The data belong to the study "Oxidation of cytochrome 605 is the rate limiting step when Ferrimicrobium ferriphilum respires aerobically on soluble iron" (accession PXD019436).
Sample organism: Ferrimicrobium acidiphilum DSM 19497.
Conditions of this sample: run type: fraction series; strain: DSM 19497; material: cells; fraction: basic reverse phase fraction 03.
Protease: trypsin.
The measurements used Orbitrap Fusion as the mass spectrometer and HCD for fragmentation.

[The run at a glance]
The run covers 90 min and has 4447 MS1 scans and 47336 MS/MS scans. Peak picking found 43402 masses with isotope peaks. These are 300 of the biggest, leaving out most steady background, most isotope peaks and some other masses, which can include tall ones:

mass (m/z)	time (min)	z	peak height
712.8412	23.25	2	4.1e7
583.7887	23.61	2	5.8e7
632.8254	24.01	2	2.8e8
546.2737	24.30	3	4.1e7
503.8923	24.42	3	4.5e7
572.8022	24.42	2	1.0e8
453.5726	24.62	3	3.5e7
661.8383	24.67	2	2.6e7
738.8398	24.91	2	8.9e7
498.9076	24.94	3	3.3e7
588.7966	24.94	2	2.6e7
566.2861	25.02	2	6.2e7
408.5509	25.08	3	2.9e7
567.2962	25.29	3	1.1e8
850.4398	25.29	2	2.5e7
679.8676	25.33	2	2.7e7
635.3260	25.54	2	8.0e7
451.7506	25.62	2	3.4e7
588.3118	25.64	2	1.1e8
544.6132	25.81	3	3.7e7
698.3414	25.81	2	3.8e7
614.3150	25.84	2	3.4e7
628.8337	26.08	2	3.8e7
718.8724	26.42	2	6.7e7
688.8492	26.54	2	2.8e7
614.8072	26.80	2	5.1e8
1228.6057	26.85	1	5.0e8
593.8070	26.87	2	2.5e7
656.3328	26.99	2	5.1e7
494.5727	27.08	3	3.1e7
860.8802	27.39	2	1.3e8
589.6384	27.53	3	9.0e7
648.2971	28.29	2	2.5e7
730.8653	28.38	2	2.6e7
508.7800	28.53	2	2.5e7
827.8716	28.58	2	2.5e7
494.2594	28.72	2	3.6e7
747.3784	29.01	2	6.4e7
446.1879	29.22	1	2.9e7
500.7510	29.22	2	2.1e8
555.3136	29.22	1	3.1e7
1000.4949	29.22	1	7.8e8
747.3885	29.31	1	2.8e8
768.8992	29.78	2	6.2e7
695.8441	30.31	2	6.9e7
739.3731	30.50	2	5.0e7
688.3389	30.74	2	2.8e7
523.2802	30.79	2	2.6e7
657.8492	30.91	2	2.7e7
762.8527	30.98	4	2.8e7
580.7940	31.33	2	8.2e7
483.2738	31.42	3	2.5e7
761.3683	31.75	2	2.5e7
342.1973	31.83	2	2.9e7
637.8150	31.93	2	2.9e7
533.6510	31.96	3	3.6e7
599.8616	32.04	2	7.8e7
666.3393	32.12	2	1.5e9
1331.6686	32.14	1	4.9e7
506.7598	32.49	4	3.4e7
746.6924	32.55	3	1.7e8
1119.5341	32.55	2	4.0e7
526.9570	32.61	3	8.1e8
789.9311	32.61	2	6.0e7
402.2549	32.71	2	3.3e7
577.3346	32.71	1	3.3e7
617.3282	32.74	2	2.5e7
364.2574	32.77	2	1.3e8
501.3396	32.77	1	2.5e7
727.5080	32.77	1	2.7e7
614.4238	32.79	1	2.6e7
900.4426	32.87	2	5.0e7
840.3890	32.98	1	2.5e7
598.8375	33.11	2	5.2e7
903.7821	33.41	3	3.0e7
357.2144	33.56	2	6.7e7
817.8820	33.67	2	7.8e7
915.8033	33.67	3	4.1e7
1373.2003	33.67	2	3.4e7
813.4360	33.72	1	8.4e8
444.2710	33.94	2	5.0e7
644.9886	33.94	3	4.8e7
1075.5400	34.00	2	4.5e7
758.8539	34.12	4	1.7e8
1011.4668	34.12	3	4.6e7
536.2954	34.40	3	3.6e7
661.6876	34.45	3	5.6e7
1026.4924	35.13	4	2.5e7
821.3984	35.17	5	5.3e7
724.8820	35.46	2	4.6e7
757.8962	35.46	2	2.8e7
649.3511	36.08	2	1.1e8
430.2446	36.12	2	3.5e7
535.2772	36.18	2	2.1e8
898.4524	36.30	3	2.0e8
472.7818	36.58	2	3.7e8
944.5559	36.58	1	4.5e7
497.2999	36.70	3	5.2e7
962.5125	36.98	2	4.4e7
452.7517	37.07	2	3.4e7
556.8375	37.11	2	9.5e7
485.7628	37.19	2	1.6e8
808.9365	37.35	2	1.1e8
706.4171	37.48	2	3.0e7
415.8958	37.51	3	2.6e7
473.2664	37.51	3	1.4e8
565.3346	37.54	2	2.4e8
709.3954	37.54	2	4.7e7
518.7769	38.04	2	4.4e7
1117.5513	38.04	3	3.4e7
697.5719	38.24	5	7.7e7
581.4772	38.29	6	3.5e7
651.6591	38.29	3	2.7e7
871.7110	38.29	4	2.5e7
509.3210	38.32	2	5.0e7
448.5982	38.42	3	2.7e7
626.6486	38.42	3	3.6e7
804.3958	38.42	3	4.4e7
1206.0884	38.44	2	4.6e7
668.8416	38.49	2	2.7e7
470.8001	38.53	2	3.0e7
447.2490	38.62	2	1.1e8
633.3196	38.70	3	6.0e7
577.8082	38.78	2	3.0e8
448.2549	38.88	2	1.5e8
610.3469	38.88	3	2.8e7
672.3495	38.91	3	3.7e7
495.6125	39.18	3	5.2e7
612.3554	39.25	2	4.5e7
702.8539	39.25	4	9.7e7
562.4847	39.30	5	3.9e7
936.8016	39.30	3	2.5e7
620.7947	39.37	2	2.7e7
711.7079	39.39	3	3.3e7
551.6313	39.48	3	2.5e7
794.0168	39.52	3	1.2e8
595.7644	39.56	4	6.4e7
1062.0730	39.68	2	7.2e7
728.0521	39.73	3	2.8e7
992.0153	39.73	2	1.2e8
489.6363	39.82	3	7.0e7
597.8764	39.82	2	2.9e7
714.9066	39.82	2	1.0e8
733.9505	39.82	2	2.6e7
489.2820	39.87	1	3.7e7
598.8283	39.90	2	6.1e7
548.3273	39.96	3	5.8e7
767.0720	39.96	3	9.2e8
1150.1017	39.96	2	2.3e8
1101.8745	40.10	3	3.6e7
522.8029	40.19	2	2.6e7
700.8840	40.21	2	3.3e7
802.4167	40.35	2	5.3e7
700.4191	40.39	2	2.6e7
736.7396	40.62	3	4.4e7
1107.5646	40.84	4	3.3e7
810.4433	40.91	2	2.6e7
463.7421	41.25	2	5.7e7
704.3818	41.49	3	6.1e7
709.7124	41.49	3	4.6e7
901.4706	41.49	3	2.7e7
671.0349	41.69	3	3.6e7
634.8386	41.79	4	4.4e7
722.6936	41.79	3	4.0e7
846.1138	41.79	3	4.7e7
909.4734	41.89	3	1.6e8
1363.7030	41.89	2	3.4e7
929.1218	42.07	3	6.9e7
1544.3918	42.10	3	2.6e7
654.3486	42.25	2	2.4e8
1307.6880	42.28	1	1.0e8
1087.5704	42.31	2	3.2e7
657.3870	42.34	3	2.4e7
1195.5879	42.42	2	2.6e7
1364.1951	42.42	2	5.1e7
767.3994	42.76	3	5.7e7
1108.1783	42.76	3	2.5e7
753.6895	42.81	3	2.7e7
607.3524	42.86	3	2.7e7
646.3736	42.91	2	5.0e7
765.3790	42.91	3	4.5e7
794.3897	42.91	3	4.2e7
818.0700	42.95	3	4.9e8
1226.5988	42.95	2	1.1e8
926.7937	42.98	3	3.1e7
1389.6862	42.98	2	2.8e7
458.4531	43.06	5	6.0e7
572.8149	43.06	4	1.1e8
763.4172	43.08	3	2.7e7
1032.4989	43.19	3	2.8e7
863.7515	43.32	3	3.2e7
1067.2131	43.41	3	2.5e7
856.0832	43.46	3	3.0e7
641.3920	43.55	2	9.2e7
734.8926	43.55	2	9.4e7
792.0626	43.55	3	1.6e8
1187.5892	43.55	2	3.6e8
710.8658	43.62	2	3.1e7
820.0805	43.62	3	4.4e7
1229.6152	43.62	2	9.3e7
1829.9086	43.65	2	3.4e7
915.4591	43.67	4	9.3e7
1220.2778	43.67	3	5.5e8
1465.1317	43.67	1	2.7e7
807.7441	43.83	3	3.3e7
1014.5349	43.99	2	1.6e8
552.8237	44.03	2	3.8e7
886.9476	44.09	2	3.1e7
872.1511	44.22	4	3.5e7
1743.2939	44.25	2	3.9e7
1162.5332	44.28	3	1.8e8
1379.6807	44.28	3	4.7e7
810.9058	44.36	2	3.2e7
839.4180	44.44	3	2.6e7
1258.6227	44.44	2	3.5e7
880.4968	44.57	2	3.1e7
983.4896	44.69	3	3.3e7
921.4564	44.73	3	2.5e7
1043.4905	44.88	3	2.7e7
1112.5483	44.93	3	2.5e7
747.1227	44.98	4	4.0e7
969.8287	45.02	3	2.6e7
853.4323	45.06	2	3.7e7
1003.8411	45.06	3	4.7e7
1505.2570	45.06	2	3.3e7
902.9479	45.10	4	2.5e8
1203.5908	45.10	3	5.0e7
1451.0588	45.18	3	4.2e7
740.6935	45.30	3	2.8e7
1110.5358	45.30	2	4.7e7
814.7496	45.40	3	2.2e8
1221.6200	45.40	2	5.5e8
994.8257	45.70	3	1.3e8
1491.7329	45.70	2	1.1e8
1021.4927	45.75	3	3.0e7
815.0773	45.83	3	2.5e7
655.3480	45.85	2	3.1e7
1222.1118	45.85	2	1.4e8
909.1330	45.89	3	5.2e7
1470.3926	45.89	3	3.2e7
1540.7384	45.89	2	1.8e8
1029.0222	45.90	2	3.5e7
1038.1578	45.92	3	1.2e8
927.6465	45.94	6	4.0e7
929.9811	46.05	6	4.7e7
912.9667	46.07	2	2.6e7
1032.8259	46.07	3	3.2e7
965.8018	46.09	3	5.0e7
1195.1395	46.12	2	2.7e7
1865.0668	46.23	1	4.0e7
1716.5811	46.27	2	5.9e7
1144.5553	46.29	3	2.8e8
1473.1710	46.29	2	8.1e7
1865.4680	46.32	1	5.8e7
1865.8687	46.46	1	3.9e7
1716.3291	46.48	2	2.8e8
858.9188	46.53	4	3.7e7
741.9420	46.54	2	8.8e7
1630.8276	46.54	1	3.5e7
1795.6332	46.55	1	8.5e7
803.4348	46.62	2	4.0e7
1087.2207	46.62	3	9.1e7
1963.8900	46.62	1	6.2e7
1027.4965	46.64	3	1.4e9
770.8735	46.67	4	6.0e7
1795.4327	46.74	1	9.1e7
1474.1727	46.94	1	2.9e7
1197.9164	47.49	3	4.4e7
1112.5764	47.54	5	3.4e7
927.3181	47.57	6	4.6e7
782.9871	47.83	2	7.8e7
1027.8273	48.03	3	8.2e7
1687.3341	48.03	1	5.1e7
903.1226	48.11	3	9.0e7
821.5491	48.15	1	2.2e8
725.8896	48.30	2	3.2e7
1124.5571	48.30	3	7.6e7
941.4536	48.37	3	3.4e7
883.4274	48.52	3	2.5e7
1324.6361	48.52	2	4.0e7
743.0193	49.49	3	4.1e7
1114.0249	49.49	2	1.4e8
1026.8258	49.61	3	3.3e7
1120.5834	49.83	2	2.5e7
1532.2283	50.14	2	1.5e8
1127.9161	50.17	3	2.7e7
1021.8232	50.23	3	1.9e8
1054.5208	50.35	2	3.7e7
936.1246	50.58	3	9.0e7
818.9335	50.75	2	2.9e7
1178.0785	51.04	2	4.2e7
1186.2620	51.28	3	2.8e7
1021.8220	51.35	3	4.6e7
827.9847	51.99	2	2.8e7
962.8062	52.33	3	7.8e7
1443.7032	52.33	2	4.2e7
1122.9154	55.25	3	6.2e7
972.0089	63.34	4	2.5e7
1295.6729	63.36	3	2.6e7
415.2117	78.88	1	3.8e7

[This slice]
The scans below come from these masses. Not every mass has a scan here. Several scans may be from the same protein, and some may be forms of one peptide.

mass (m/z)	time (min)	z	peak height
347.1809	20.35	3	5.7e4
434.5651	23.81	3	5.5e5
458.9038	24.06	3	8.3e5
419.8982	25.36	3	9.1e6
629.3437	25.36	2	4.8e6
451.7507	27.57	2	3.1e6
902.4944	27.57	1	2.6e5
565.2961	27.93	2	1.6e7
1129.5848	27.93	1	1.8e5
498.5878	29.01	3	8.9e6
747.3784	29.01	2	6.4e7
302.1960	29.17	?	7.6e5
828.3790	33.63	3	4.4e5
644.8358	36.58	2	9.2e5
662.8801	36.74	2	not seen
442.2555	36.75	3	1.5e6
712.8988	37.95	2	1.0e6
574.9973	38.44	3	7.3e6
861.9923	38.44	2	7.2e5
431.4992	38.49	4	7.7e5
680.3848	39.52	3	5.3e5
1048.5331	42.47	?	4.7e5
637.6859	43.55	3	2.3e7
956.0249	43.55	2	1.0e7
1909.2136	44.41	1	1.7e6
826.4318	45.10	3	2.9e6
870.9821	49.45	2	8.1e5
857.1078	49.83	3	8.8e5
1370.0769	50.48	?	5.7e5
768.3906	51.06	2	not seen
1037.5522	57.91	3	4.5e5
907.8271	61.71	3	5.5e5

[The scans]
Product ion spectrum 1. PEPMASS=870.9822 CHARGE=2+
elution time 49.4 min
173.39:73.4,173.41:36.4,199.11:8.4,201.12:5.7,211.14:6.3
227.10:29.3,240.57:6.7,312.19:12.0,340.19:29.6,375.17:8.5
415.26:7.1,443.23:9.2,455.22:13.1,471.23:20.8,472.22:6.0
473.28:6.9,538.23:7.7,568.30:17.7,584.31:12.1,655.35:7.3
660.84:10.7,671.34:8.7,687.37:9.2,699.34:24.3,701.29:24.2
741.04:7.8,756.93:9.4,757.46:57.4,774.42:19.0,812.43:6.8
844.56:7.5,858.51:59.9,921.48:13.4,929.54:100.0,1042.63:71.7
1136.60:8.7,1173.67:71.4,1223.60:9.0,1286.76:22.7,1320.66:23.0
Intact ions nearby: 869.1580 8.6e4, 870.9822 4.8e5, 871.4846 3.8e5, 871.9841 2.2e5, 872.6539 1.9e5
Annotation: 929.54 (y9); 1042.63 (y10); 1173.67 (y11); 858.51 (y8); 757.46 (y7); 340.19 (internal-LPE); 227.10 (internal-PE); 699.34 (b6); 1286.76 (y12); 471.23 (internal-PELM); 568.30 (b5); 455.22 (b4); 584.31 (internal-PELMI); 756.93 (y14++); 671.34 (a6); 199.11 (internal-TP); 655.35 (internal-PELMIA); 812.43 (b7); 211.14 (internal-LP); 201.12 (a2)
Call: N(+0.98)LPELMIATPASLLTR (fairly high)
Source protein: Large ribosomal subunit protein uL4 (rplD, A0A0D8FWT1)

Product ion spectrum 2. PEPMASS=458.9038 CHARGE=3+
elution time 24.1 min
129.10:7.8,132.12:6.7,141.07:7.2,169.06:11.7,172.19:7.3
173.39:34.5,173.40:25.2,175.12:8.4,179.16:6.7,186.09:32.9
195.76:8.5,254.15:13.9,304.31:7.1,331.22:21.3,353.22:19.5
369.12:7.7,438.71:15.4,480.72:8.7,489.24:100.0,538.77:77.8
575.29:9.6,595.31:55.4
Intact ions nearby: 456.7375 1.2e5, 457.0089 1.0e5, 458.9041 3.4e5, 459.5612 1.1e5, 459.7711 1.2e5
Annotation: 489.24 (y8++); 538.77 (y9++); 595.31 (y10++); 186.09 (b2); 331.22 (y2); 438.71 (y7++); 169.06 (b2-NH3); 575.29 (y4); 175.12 (y1)
Call: ANLVTSVDEDRR (high)
Source protein: DNA-directed RNA polymerase subunit beta' (rpoC, A0A0D8FX28)

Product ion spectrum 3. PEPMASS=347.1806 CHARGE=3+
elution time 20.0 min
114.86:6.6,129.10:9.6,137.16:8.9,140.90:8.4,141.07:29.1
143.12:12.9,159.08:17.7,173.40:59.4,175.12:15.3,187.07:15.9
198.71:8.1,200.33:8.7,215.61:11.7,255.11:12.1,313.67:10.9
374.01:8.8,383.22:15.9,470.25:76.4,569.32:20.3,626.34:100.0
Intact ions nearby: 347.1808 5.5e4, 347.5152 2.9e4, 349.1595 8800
Annotation: 626.34 (y6); 470.25 (y4); 569.32 (y5); 159.08 (a2); 383.22 (y3); 187.07 (b2); 175.12 (y1); 313.67 (y6++)
Call: ADGGIGVSAHR (high)
Source protein: Cytochrome aa3 subunit 3 (FEAC_24980, A0A0D8FRA8)

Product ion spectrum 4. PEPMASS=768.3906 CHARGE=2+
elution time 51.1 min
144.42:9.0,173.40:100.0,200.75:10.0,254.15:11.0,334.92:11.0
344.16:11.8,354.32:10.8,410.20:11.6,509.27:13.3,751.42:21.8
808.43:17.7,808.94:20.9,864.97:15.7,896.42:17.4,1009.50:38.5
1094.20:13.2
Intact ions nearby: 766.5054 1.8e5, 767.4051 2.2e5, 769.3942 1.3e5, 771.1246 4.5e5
Annotation: 1009.50 (y8); 896.42 (y7); 509.27 (b5-H2O); 344.16 (y3); 410.20 (b4-H2O)
Call: EGLQVLEYFLSTH (fairly high)
Source protein: DNA-directed RNA polymerase subunit beta' (rpoC, A0A0D8FX28)

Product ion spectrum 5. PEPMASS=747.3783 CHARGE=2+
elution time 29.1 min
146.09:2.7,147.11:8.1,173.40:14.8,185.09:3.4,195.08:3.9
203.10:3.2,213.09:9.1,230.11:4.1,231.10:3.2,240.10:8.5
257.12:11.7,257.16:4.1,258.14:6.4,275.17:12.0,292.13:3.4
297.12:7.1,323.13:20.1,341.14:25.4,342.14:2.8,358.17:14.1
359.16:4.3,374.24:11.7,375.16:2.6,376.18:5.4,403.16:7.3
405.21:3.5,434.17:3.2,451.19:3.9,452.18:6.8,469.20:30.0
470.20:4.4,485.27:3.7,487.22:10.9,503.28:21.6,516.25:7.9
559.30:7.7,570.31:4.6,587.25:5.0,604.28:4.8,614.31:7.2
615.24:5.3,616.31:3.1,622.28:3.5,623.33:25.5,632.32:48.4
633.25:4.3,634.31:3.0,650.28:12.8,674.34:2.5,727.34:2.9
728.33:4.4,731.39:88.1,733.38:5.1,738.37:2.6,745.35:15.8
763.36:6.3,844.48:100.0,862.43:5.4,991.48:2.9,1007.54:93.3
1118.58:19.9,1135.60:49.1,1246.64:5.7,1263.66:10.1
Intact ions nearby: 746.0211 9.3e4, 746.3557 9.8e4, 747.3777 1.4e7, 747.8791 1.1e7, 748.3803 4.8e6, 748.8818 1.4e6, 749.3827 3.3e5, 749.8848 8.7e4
Annotation: 844.48 (y7); 1007.54 (y8); 731.39 (y6); 1135.60 (y9); 632.32 (y5); 469.20 (b4-H2O); 623.33 (y10-H2O++); 341.14 (b3-H2O); 503.28 (y4); 1118.58 (y9-NH3); 745.35 (b6-H2O); 358.17 (internal-TQQ); 650.28 (b5); 275.17 (y2); 374.24 (y3); 257.12 (internal-QQ); 487.22 (b4); 1263.66 (y10); 213.09 (b2-H2O); 147.11 (y1); 559.30 (y9-H2O++); 614.31 (y5-H2O); 258.14 (y2-NH3); 763.36 (b6); 1246.64 (y10-NH3); 862.43 (b7); 359.16 (b3); 633.25 (b5-NH3); 257.16 (y2-H2O); 230.11 (internal-TQ); 485.27 (y4-H2O); 405.21 (internal-QYL); 622.28 (a5); 292.13 (internal-QY); 231.10 (b2); 203.10 (a2); 738.37 (parent-H2O++); 674.34 (y11-NH3++)
Call: ETQQYLVEEVQK (high)
Source protein: DNA-directed RNA polymerase subunit beta' (rpoC, A0A0D8FX28)

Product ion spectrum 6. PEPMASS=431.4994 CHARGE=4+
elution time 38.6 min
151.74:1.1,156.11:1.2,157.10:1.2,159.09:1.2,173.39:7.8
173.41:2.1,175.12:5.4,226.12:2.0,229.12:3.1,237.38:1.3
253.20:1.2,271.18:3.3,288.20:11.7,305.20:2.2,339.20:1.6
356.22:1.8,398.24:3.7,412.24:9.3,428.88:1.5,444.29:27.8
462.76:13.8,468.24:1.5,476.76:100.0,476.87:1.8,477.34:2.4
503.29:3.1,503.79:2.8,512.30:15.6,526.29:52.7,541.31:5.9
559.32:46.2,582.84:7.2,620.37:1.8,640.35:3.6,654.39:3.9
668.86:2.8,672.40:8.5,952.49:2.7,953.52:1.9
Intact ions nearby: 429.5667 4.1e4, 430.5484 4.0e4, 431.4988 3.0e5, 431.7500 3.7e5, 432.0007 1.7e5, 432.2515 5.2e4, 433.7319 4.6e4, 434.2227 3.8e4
Annotation: 476.76 (b7++); 526.29 (b8++); 559.32 (y5); 444.29 (y4); 288.20 (y2); 412.24 (b6++); 672.40 (y6); 582.84 (b9++); 541.31 (y5-H2O); 175.12 (y1); 654.39 (y6-H2O); 640.35 (b10++); 271.18 (y2-NH3); 229.12 (internal-EV); 668.86 (b11++); 226.12 (internal-PQ); 620.37 (b5-NH3); 468.24 (b7-NH3++); 157.10 (internal-GV); 159.09 (immonium W)
Call: RRPQVWEVLDGVIR (high)
Source protein: DNA-directed RNA polymerase subunit beta' (rpoC, A0A0D8FX28)

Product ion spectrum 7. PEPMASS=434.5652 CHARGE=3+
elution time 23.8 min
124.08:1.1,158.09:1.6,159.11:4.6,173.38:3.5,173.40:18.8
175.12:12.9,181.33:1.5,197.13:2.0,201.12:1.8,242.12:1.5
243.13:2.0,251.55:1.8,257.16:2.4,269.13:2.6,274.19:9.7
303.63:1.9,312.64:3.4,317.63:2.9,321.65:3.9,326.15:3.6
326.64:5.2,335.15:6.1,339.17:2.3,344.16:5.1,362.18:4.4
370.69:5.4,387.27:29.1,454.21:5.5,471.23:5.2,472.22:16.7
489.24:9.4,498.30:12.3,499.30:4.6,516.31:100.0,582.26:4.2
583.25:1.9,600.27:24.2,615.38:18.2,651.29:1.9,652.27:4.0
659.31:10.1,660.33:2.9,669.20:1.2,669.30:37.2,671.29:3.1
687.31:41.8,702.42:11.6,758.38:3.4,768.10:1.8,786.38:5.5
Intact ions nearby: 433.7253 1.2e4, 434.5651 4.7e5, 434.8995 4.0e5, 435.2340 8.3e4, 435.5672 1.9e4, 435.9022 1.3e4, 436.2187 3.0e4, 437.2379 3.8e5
Annotation: 516.31 (y4); 687.31 (b6); 669.30 (b6-H2O); 387.27 (y3); 600.27 (b5); 615.38 (y5); 472.22 (b4); 175.12 (y1); 498.30 (y4-H2O); 702.42 (y6); 659.31 (a6); 274.19 (y2); 335.15 (b6-H2O++); 454.21 (b4-H2O); 786.38 (b7); 471.23 (internal-RAN(+0.98)Q); 344.16 (b6++); 582.26 (b5-H2O); 758.38 (a7); 269.13 (b2-NH3); 257.16 (y2-NH3); 339.17 (b3-H2O); 243.13 (internal-EL); 158.09 (y1-NH3)
Call: ERAN(+0.98)QSVELVR (medium) / ERANQ(+0.98)SVELVR (very low)
Too few site-determining ions to place the modification firmly.
Source protein: DNA-directed RNA polymerase subunit beta' (rpoC, A0A0D8FX28)

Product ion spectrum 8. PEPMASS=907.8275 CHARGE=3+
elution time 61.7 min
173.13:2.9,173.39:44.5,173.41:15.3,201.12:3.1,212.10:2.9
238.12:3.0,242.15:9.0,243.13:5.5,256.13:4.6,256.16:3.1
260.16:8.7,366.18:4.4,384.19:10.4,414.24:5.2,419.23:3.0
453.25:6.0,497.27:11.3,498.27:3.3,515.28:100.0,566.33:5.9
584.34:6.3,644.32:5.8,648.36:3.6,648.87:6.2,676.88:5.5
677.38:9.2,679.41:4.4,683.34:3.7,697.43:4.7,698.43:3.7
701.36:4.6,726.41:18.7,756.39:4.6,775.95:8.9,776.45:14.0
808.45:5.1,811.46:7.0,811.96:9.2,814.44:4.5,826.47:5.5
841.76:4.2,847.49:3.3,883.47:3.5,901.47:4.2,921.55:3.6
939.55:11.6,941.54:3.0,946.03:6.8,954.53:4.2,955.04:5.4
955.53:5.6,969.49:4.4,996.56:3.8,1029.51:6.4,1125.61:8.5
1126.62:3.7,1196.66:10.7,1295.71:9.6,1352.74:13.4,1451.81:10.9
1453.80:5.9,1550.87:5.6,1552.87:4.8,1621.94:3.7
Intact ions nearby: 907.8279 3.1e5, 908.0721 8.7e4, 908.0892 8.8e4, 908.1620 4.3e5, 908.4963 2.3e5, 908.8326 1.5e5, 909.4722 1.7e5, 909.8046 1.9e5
Annotation: 515.28 (y5); 1352.74 (b15); 939.55 (b10); 497.27 (y5-H2O); 1451.81 (b16); 1196.66 (b13); 384.19 (internal-PGTQ); 1295.71 (b14); 242.15 (y2-H2O); 260.16 (y2); 1125.61 (b12); 1029.51 (y10); 584.34 (b7); 453.25 (b6-H2O); 566.33 (b7-H2O); 644.32 (y6); 1550.87 (b17); 243.13 (y2-NH3); 826.47 (b9); 414.24 (b5); 808.45 (b9-H2O); 697.43 (b8); 256.13 (internal-PGT); 701.36 (y7); 814.44 (y8); 679.41 (b8-H2O); 901.47 (y9); 996.56 (b11); 1621.94 (b18); 683.34 (y7-H2O); 921.55 (b10-H2O); 883.47 (y9-H2O); 256.16 (internal-VGV); 201.12 (b2); 238.12 (internal-PGT-H2O); 173.13 (a2)
Call: SLGGVGLIELGEAVGVVAAQSIGEPGTQL (high)
Source protein: DNA-directed RNA polymerase subunit beta' (rpoC, A0A0D8FX28)

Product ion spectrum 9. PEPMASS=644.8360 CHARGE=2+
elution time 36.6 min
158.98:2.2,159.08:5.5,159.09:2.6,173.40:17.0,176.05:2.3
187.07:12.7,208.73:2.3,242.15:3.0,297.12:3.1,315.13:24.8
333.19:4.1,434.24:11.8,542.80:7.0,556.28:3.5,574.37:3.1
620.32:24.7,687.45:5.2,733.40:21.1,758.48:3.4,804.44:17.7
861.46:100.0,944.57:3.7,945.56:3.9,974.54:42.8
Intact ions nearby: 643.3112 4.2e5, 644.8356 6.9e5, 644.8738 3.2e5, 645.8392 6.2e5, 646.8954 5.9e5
Annotation: 861.46 (y8); 974.54 (y9); 315.13 (b3); 620.32 (y5); 733.40 (y6); 804.44 (y7); 187.07 (b2); 434.24 (y4); 542.80 (y10-H2O++); 159.08 (a2); 333.19 (y3); 556.28 (b6); 297.12 (b3-H2O); 242.15 (internal-QL); 159.09 (immonium W)
Call: DAQLGALWTASR (high)
Source protein: Cytochrome aa3 subunit 3 (FEAC_24980, A0A0D8FRA8)

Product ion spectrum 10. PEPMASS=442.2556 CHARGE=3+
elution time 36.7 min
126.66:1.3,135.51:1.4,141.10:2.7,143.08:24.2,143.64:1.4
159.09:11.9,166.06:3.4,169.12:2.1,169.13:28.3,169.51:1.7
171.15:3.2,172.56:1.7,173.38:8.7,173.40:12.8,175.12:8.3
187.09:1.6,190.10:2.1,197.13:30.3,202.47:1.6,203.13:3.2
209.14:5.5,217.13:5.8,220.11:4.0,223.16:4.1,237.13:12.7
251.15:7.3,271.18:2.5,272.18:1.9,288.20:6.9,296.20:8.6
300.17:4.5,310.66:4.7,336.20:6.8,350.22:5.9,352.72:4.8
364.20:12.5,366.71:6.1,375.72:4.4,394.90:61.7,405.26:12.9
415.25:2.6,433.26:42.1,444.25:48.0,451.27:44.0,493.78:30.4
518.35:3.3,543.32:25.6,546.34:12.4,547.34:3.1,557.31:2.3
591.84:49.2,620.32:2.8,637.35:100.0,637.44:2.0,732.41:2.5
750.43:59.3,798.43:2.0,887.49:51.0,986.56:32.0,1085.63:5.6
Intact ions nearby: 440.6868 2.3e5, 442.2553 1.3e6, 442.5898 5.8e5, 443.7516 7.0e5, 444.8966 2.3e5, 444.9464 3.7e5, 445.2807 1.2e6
Annotation: 637.35 (y4); 394.90 (y9+++); 750.43 (y5); 887.49 (y6); 591.84 (y9++); 444.25 (y6++); 451.27 (y3); 433.26 (y3-H2O); 986.56 (y7); 493.78 (y7++); 197.13 (internal-PV); 169.13 (internal-PV-CO); 543.32 (y8++); 143.08 (b2); 237.13 (internal-VH); 546.34 (internal-PVVHI); 159.09 (immonium W); 296.20 (internal-PVV); 175.12 (y1); 251.15 (internal-HI); 288.20 (y2); 336.20 (internal-VVH); 350.22 (internal-VHI); 1085.63 (y8); 209.14 (internal-VH-CO); 310.66 (y4-NH3++); 300.17 (internal-IW); 375.72 (y5++); 223.16 (internal-HI-CO); 620.32 (y4-NH3); 271.18 (y2-NH3); 272.18 (internal-IW-CO)
Call: AAPVVHIWYLR (high)
Source protein: DNA-directed RNA polymerase subunit beta' (rpoC, A0A0D8FX28)

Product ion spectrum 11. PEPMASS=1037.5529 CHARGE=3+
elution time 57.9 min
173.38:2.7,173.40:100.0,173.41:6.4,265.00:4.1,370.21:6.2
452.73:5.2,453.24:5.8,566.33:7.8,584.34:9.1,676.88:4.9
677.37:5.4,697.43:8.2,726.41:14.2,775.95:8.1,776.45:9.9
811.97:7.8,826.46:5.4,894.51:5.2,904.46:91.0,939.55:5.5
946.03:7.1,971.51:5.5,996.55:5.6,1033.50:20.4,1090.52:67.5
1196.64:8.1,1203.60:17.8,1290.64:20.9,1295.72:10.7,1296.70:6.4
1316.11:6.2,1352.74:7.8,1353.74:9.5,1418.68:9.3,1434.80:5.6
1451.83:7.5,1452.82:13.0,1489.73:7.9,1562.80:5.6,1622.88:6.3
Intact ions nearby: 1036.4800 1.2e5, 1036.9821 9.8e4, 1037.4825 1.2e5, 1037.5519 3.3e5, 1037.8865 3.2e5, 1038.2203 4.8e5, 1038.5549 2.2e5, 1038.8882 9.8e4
Against scan 8, this peptide measures about 389.18 Da heavier. Shared peaks include that scan's b8, b9, b10, b11, b13, b14, b15 and b16. Moved by the same mass: that scan's y5 to 904.46 (y8 here), y6 to 1033.50 (y9 here), y7 to 1090.52 (y10 here), y8 to 1203.60 (y11 here), y9 to 1290.64 (y12 here).
Annotation: 904.46 (y8); 1090.52 (y10); 1290.64 (y12); 1033.50 (y9); 1203.60 (y11); 1295.72 (b14); 1353.74 (b15 isotope); 1418.68 (y13); 584.34 (b7); 697.43 (b8); 1196.64 (b13); 1489.73 (y14); 566.33 (b7-H2O); 1352.74 (b15); 1451.83 (b16); 453.24 (b6-H2O); 996.55 (b11); 939.55 (b10); 826.46 (b9); 452.73 (y8++)
Call: SLGGVGLIELGEAVGVVAAQSIGEPGTQ(+0.98)LTMR (fairly high)
Source protein: DNA-directed RNA polymerase subunit beta' (rpoC, A0A0D8FX28)

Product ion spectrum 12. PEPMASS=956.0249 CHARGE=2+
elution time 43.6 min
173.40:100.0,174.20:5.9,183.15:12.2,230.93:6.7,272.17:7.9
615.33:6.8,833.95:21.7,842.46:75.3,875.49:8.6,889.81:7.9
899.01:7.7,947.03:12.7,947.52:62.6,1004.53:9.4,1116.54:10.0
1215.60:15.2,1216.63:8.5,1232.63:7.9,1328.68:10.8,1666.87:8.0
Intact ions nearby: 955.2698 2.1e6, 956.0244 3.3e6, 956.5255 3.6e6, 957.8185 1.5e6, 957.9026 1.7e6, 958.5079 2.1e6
Annotation: 842.46 (y15++); 947.52 (parent-NH3++); 833.95 (y15-NH3++); 1215.60 (y10-NH3); 947.03 (parent-H2O++); 1328.68 (y11-NH3); 1116.54 (y9-NH3); 1004.53 (y8); 875.49 (y7); 1666.87 (y15-NH3); 272.17 (y2); 1232.63 (y10); 899.01 (y16++)
Call: NLPIGAIVEEVANRYPR (fairly high)
Source protein: DNA-directed RNA polymerase subunit beta' (rpoC, A0A0D8FX28)

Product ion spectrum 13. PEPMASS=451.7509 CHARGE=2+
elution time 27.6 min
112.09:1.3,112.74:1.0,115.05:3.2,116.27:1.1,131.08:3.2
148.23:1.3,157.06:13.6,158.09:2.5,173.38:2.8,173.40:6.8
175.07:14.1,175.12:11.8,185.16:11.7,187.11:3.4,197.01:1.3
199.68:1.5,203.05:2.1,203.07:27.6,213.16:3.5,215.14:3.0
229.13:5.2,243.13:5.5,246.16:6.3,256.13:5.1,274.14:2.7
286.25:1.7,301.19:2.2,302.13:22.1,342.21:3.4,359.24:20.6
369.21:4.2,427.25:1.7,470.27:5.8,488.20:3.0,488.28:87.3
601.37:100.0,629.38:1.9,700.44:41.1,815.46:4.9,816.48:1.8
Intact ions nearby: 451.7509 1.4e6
Annotation: 601.37 (y5); 488.28 (y4); 700.44 (y6); 203.07 (b2); 302.13 (b3); 359.24 (y3); 175.07 (a2); 175.12 (y1); 185.16 (internal-VI-CO); 246.16 (y2); 470.27 (y4-H2O); 243.13 (internal-IE); 229.13 (y2-NH3); 815.46 (y7); 213.16 (internal-VI); 215.14 (internal-IE-CO); 274.14 (a3); 158.09 (y1-NH3); 301.19 (y5++); 112.09 (immonium R-NH3)
Call: SDVIEIAR (high)
Source protein: Putative dihydroneopterin aldolase (folB, A0A0D8FUL9)

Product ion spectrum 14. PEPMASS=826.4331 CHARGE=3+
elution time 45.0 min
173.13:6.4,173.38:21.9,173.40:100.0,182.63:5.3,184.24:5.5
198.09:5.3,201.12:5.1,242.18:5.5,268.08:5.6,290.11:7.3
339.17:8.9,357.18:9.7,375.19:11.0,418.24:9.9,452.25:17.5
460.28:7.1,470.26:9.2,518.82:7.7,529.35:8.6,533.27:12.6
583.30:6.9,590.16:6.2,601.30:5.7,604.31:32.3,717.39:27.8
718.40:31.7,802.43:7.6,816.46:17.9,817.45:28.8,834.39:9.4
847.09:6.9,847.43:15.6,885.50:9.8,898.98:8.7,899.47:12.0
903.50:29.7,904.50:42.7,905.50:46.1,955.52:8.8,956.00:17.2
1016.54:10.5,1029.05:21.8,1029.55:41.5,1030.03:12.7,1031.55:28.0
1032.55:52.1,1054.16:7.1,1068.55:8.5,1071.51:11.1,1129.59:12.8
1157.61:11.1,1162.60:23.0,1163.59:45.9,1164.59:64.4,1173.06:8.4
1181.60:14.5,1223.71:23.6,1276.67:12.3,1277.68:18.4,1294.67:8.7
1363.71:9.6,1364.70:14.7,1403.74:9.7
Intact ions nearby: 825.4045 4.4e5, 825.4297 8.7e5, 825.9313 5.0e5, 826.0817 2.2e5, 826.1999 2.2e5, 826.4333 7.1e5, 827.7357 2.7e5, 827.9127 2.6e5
Annotation: 1029.55 (y19++ isotope); 1223.71 (y12); 1029.05 (y19++); 899.47 (y17++ isotope); 1157.61 (y22++); 885.50 (y8); 955.52 (y18++); 898.98 (y17++); 529.35 (y5); 290.11 (b3-H2O)
Call: YGSIFIDYAHSPGALEQVLVAAR (medium)
Source protein: UDP-N-acetylmuramoyl-L-alanyl-D-glutamate--2,6-diaminopimelate ligase (murE2, A0A0D8FTN9), if the peptide is right
Apparently also in the isolation window: SSLSLMQSVIADATAR (2+), giving 375.19 (b4); 418.24 (y4); 533.27 (y5); 604.31 (y6); 717.39 (y7); 816.46 (y8); 903.50 (y9); 1031.55 (y10); 1162.60 (y11)

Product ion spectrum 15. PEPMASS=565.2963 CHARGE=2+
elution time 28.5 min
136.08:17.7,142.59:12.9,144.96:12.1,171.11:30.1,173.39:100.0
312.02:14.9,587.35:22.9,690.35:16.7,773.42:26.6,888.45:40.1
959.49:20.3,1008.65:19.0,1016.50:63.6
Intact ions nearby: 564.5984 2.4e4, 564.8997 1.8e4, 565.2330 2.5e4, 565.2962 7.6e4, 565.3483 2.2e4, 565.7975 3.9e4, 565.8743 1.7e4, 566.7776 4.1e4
Annotation: 1016.50 (y10); 888.45 (y8); 171.11 (b2); 773.42 (y7); 587.35 (y5); 959.49 (y9)
Call: IGADGEVAELR (high)
Source protein: DNA-directed RNA polymerase subunit beta' (rpoC, A0A0D8FX28)

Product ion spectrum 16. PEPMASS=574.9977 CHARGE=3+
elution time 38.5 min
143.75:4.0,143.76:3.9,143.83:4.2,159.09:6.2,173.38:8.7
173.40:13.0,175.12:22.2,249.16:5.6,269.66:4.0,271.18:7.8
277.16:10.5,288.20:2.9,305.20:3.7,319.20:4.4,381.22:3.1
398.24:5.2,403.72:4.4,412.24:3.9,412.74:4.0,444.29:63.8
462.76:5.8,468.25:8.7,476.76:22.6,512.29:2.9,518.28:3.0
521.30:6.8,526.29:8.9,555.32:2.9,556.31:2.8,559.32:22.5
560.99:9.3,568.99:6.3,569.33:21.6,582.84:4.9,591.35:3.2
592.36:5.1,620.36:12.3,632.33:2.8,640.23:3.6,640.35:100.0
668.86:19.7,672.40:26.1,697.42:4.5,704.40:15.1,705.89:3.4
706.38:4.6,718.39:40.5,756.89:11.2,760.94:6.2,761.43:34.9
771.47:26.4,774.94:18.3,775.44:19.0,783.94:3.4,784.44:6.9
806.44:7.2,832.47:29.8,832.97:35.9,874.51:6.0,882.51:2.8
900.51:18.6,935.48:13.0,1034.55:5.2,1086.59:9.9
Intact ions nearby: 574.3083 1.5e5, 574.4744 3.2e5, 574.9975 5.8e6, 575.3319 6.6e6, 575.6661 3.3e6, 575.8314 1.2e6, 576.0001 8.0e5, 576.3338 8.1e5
Same neutral mass as scan 6, at another charge and at about the same time. Shared peaks include that scan's b9++, b10++, b11++, y1, y2, y4, y5 and y6.
Annotation: 640.35 (b10++); 444.29 (y4); 718.39 (b12++); 771.47 (y7); 672.40 (y6); 476.76 (b7++); 559.32 (y5); 175.12 (y1); 569.33 (parent-NH3+++); 668.86 (b11++); 775.44 (b13++ isotope); 900.51 (y8); 774.94 (b13++); 935.48 (b7-NH3); 620.36 (b5-NH3); 1086.59 (y9); 526.29 (b8++); 468.25 (b7-NH3++); 271.18 (y2-NH3); 806.44 (b6-NH3); 521.30 (b4-NH3); 568.99 (parent-H2O+++); 159.09 (immonium W); 1034.55 (b8-NH3); 582.84 (b9++); 319.20 (b5++); 403.72 (b6-NH3++); 412.74 (b6++ isotope); 269.66 (b4++); 412.24 (b6++); 783.94 (y13++); 705.89 (y12++); 288.20 (y2); 882.51 (y8-H2O)
Call: RRPQVWEVLDGVIR (high)
Source protein: DNA-directed RNA polymerase subunit beta' (rpoC, A0A0D8FX28)

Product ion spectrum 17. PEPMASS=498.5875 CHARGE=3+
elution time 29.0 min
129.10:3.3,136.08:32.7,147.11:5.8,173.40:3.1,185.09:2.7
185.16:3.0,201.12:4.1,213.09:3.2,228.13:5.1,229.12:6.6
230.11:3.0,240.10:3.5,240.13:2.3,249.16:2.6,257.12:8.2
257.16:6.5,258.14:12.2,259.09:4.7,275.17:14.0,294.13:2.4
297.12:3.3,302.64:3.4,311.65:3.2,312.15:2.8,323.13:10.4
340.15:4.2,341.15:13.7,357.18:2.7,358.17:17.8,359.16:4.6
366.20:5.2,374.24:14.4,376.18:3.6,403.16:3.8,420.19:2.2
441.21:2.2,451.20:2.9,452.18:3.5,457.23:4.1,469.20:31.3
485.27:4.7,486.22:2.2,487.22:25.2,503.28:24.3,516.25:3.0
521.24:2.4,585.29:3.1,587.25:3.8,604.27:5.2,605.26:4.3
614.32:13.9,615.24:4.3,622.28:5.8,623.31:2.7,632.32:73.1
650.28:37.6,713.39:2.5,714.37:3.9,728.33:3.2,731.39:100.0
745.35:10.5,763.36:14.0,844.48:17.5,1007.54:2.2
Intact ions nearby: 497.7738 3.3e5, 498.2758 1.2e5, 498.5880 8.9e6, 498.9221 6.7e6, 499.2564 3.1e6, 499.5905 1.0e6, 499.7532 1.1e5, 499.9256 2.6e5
The same neutral mass as scan 5, at another charge and at about the same time. The peaks in common include scan 5's y1, y2, y3, y4, y5, y6, y7 and y8.
Annotation: 731.39 (y6); 632.32 (y5); 650.28 (b5); 136.08 (immonium Y); 469.20 (b4-H2O); 487.22 (b4); 503.28 (y4); 844.48 (y7); 374.24 (y3); 763.36 (b6); 275.17 (y2); 614.32 (y5-H2O); 341.15 (b3-H2O); 258.14 (y2-NH3); 745.35 (b6-H2O); 257.12 (internal-QQ); 229.12 (internal-VE); 257.16 (y2-H2O); 622.28 (a5); 147.11 (y1); 366.20 (y6++); 228.13 (internal-VQ); 485.27 (y4-H2O); 259.09 (internal-EE); 201.12 (internal-VE-CO); 457.23 (internal-VEEV); 714.37 (y6-NH3); 129.10 (y1-H2O); 213.09 (b2-H2O); 230.11 (internal-TQ); 357.18 (internal-EVQ); 713.39 (y6-H2O); 521.24 (internal-TQQY); 486.22 (internal-EEVQ); 420.19 (internal-QQY); 1007.54 (y8)
Call: ETQQYLVEEVQK (high)
Source protein: DNA-directed RNA polymerase subunit beta' (rpoC, A0A0D8FX28)

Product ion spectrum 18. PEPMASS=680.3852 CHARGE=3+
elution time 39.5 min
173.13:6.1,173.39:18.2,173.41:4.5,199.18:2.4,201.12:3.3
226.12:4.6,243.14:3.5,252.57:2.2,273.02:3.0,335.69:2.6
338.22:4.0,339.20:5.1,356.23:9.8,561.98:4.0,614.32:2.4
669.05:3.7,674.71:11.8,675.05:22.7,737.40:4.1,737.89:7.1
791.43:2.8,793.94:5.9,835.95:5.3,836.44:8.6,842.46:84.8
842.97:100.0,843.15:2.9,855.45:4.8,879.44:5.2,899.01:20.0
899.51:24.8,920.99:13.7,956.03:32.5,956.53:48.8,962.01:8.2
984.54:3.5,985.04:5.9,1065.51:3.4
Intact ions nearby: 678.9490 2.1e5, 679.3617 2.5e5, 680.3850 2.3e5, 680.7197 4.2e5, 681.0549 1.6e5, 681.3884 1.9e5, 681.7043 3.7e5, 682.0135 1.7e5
Annotation: 842.97 (y15++ isotope); 842.46 (y15++); 956.53 (y17++ isotope); 956.03 (y17++); 899.51 (y16++ isotope); 675.05 (parent-NH3+++ isotope); 899.01 (y16++); 674.71 (parent-NH3+++); 356.23 (b3); 793.94 (y14++); 339.20 (b3-NH3); 226.12 (b2-NH3); 737.40 (y13++); 338.22 (b3-H2O); 243.14 (b2)
Call: KNLPIGAIVEEVANRYPR (fairly high)
Source protein: DNA-directed RNA polymerase subunit beta' (rpoC, A0A0D8FX28)

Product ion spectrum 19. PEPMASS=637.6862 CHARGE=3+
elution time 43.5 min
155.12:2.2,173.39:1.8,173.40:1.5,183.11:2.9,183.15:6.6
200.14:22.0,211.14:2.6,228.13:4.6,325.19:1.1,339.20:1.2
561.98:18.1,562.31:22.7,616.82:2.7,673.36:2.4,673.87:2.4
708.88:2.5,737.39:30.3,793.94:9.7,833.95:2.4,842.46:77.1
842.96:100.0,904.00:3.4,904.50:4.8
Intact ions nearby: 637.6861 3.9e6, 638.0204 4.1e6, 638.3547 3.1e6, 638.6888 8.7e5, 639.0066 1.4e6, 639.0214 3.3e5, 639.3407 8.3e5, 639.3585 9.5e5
Compared with scan 18, this peptide measures about 128.10 Da lighter. Recurring here: scan 18's y13++, y14++ and y15++. Shifted by that mass: scan 18's b3 to 228.13 (b2 here).
Annotation: 842.96 (y15++ isotope); 842.46 (y15++); 737.39 (y13++); 562.31 (y15+++ isotope); 200.14 (a2); 561.98 (y15+++); 793.94 (y14++); 183.15 (internal-LP-CO); 228.13 (b2); 616.82 (y10++); 211.14 (internal-LP); 708.88 (y12++); 833.95 (y15-NH3++); 673.87 (y11++ isotope); 673.36 (y11++); 339.20 (internal-PIGA); 325.19 (b3)
Call: NLPIGAIVEEVANRYPR (fairly high)
Source protein: DNA-directed RNA polymerase subunit beta' (rpoC, A0A0D8FX28)

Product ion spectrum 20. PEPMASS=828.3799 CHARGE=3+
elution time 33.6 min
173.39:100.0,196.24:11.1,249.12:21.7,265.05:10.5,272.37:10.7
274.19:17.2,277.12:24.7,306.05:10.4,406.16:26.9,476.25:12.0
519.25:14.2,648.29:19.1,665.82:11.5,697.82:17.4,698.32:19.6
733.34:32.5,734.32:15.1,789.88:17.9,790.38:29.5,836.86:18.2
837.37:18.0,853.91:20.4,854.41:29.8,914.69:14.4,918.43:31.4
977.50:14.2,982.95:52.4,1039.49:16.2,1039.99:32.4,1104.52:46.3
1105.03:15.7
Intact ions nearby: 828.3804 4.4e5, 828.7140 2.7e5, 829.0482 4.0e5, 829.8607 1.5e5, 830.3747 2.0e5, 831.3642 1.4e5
Annotation: 982.95 (y18++); 733.34 (y14++); 1039.99 (y19++ isotope); 918.43 (y17++); 854.41 (y16++ isotope); 790.38 (y15++ isotope); 406.16 (b3); 277.12 (b2); 249.12 (a2); 853.91 (y16++); 698.32 (y13++ isotope); 648.29 (b5); 789.88 (y15++); 697.82 (y13++); 274.19 (y2); 1039.49 (y19++); 519.25 (b4); 476.25 (y4)
Call: FQ(+0.98)ELEEQLAAM(+15.99)EAEGAKDSDVR (fairly high)
Source protein: DNA-directed RNA polymerase subunit beta' (rpoC, A0A0D8FX28)

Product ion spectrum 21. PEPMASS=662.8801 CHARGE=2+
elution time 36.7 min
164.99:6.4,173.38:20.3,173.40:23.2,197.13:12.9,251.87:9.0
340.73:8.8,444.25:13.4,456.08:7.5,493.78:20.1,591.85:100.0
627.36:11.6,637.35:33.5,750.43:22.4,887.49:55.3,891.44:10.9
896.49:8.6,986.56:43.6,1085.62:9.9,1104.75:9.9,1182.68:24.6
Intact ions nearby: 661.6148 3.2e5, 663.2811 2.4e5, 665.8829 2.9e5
The same neutral mass as scan 10, in a different charge state and at about the same time. Recurring here: that scan's y4, y5, y6, y6++, y7, y7++, y8 and y9++.
Annotation: 591.85 (y9++); 887.49 (y6); 986.56 (y7); 637.35 (y4); 1182.68 (y9); 750.43 (y5); 493.78 (y7++); 444.25 (y6++); 197.13 (internal-PV); 627.36 (y10++); 1085.62 (y8)
Call: AAPVVHIWYLR (high)
Source protein: DNA-directed RNA polymerase subunit beta' (rpoC, A0A0D8FX28)

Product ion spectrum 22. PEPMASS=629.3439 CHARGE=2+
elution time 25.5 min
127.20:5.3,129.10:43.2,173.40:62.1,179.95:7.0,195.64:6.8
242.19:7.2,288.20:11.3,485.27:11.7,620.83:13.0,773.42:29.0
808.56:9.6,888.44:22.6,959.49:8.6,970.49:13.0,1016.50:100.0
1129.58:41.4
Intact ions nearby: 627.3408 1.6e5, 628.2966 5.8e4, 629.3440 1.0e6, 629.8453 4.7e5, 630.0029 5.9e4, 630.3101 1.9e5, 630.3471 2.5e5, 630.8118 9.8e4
Compared with scan 15, the neutral mass is about 128.10 Da heavier. The peaks in common include that scan's y7, y8, y9 and y10.
Annotation: 1016.50 (y10); 1129.58 (y11); 773.42 (y7); 888.44 (y8); 620.83 (parent-NH3++); 970.49 (b10); 485.27 (b5); 288.20 (y2); 959.49 (y9); 242.19 (b2)
Call: KIGADGEVAELR (high)
Source protein: DNA-directed RNA polymerase subunit beta' (rpoC, A0A0D8FX28)

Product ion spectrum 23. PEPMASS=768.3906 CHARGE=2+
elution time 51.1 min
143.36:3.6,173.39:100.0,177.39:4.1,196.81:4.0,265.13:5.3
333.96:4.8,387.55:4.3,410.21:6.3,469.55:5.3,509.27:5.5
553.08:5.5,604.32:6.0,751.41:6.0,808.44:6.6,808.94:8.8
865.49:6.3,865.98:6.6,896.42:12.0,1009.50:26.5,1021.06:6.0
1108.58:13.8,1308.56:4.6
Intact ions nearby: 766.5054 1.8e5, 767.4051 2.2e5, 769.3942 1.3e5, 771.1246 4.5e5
Annotation: 1009.50 (y8); 1108.58 (y9); 896.42 (y7); 410.21 (b4-H2O); 604.32 (y5); 509.27 (b5-H2O)
Call: EGLQVLEYFLSTH (fairly high)
Source protein: DNA-directed RNA polymerase subunit beta' (rpoC, A0A0D8FX28)

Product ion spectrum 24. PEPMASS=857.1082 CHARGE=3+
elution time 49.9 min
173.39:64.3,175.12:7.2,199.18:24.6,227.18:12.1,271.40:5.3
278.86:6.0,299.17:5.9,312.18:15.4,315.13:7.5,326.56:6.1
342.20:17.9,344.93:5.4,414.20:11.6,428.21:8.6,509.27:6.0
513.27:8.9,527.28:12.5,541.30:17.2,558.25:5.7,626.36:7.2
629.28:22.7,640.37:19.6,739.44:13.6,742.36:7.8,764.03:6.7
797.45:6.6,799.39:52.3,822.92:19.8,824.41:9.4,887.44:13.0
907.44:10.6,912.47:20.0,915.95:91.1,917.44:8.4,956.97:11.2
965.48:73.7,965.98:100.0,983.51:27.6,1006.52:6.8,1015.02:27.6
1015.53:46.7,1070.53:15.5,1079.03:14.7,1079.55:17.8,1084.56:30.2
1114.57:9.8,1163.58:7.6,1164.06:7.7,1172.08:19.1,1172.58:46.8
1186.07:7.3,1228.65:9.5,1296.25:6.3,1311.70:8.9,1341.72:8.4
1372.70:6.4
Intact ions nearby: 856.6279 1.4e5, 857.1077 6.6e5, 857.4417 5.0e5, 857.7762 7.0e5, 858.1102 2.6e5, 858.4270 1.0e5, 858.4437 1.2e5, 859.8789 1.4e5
Annotation: 965.98 (y18++ isotope); 915.95 (y17++); 965.48 (y18++); 799.39 (y7); 1172.58 (y22++ isotope); 1015.53 (y19++ isotope); 1084.56 (y10); 983.51 (y9); 1015.02 (y19++); 199.18 (a2); 629.28 (y5); 912.47 (y8); 822.92 (y15++); 640.37 (b6); 1172.08 (y22++); 342.20 (b3); 541.30 (b5); 1070.53 (y20-NH3++); 312.18 (y2); 1079.03 (y20++); 739.44 (b7); 887.44 (y16++); 227.18 (b2); 414.20 (internal-DAQV); 956.97 (y18-NH3++); 907.44 (y17-NH3++); 1114.57 (y21++); 1311.70 (y12); 428.21 (internal-LDAQ); 742.36 (y6); 1163.58 (y22-NH3++); 315.13 (internal-DAQ); 175.12 (y1); 1372.70 (b13); 558.25 (y4)
Call: LLDAQVVGEGFENLTALGLAMDHR (high)
Source protein: UDP-N-acetylmuramoyl-L-alanyl-D-glutamate--2,6-diaminopimelate ligase (murE2, A0A0D8FTN9)

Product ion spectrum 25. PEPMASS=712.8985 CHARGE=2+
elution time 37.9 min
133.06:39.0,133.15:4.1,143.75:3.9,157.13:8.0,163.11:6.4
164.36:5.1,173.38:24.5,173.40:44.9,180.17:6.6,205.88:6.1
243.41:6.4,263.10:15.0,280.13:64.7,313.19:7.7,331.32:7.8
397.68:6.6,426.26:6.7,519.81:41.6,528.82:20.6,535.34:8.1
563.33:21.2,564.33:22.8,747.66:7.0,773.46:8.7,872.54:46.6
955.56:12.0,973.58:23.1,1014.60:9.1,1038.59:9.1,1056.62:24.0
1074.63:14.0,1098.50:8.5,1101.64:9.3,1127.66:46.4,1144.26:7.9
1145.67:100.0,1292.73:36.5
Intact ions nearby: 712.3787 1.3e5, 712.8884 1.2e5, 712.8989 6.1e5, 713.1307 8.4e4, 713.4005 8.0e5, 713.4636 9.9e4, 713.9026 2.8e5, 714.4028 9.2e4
Annotation: 1145.67 (b11); 280.13 (y2); 872.54 (b8); 1127.66 (b11-H2O); 133.06 (y1); 1292.73 (b12); 1056.62 (b10-H2O); 973.58 (b9); 564.33 (b11-H2O++); 563.33 (b5); 528.82 (b10-H2O++); 263.10 (y2-NH3); 1074.63 (b10); 955.56 (b9-H2O); 773.46 (b7); 157.13 (a2); 313.19 (b3); 426.26 (b4)
Call: AIQIHPLVTTAFN (high)
Source protein: DNA-directed RNA polymerase subunit beta' (rpoC, A0A0D8FX28)

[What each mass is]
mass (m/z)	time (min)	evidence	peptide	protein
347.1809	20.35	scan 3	ADGGIGVSAHR	Cytochrome aa3 subunit 3 (A0A0D8FRA8)
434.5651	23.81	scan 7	ERAN(+0.98)QSVELVR (site uncertain)	rpoC
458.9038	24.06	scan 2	ANLVTSVDEDRR	rpoC
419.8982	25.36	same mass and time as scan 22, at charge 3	KIGADGEVAELR	rpoC
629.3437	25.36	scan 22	KIGADGEVAELR	rpoC
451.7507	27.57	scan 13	SDVIEIAR	folB
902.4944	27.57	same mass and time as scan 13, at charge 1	SDVIEIAR	folB
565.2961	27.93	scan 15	IGADGEVAELR	rpoC
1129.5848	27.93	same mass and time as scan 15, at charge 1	IGADGEVAELR	rpoC
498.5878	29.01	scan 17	ETQQYLVEEVQK	rpoC
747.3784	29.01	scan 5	ETQQYLVEEVQK	rpoC
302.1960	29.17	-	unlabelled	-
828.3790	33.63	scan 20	FQ(+0.98)ELEEQLAAM(+15.99)EAEGAKDSDVR	rpoC
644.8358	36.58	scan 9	DAQLGALWTASR	Cytochrome aa3 subunit 3 (A0A0D8FRA8)
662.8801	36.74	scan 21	AAPVVHIWYLR	rpoC
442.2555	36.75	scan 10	AAPVVHIWYLR	rpoC
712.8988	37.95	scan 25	AIQIHPLVTTAFN	rpoC
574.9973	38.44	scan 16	RRPQVWEVLDGVIR	rpoC
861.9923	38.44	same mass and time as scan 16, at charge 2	RRPQVWEVLDGVIR	rpoC
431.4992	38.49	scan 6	RRPQVWEVLDGVIR	rpoC
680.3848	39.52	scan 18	KNLPIGAIVEEVANRYPR	rpoC
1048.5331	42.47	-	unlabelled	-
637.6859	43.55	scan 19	NLPIGAIVEEVANRYPR	rpoC
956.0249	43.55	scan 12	NLPIGAIVEEVANRYPR	rpoC
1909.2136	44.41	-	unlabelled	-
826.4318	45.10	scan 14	YGSIFIDYAHSPGALEQVLVAAR (uncertain)	murE2, if the peptide is right
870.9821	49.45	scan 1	N(+0.98)LPELMIATPASLLTR	rplD
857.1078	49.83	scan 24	LLDAQVVGEGFENLTALGLAMDHR	murE2
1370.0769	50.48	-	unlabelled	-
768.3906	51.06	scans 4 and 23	EGLQVLEYFLSTH	rpoC
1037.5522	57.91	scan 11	SLGGVGLIELGEAVGVVAAQSIGEPGTQ(+0.98)LTMR	rpoC
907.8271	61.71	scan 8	SLGGVGLIELGEAVGVVAAQSIGEPGTQL	rpoC

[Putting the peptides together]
- Scans 2, 4, 5, 6, 7, 8, 10, 11, 12, 15, 16, 17, 18, 19, 20, 21, 22, 23 and 25: 14 peptides of DNA-directed RNA polymerase subunit beta' (rpoC, A0A0D8FX28). These scans cover residues 98-108, 140-151, 181-202, 217-227, 498-511, 540-552, 646-657, 683-700, 838-850, 975-1006 and 1110-1121 of its 1281 residues.
- Scans 3 and 9: 2 peptides of Cytochrome aa3 subunit 3 (FEAC_24980, A0A0D8FRA8). These scans cover residues 22-33 and 175-185 of its 219 residues.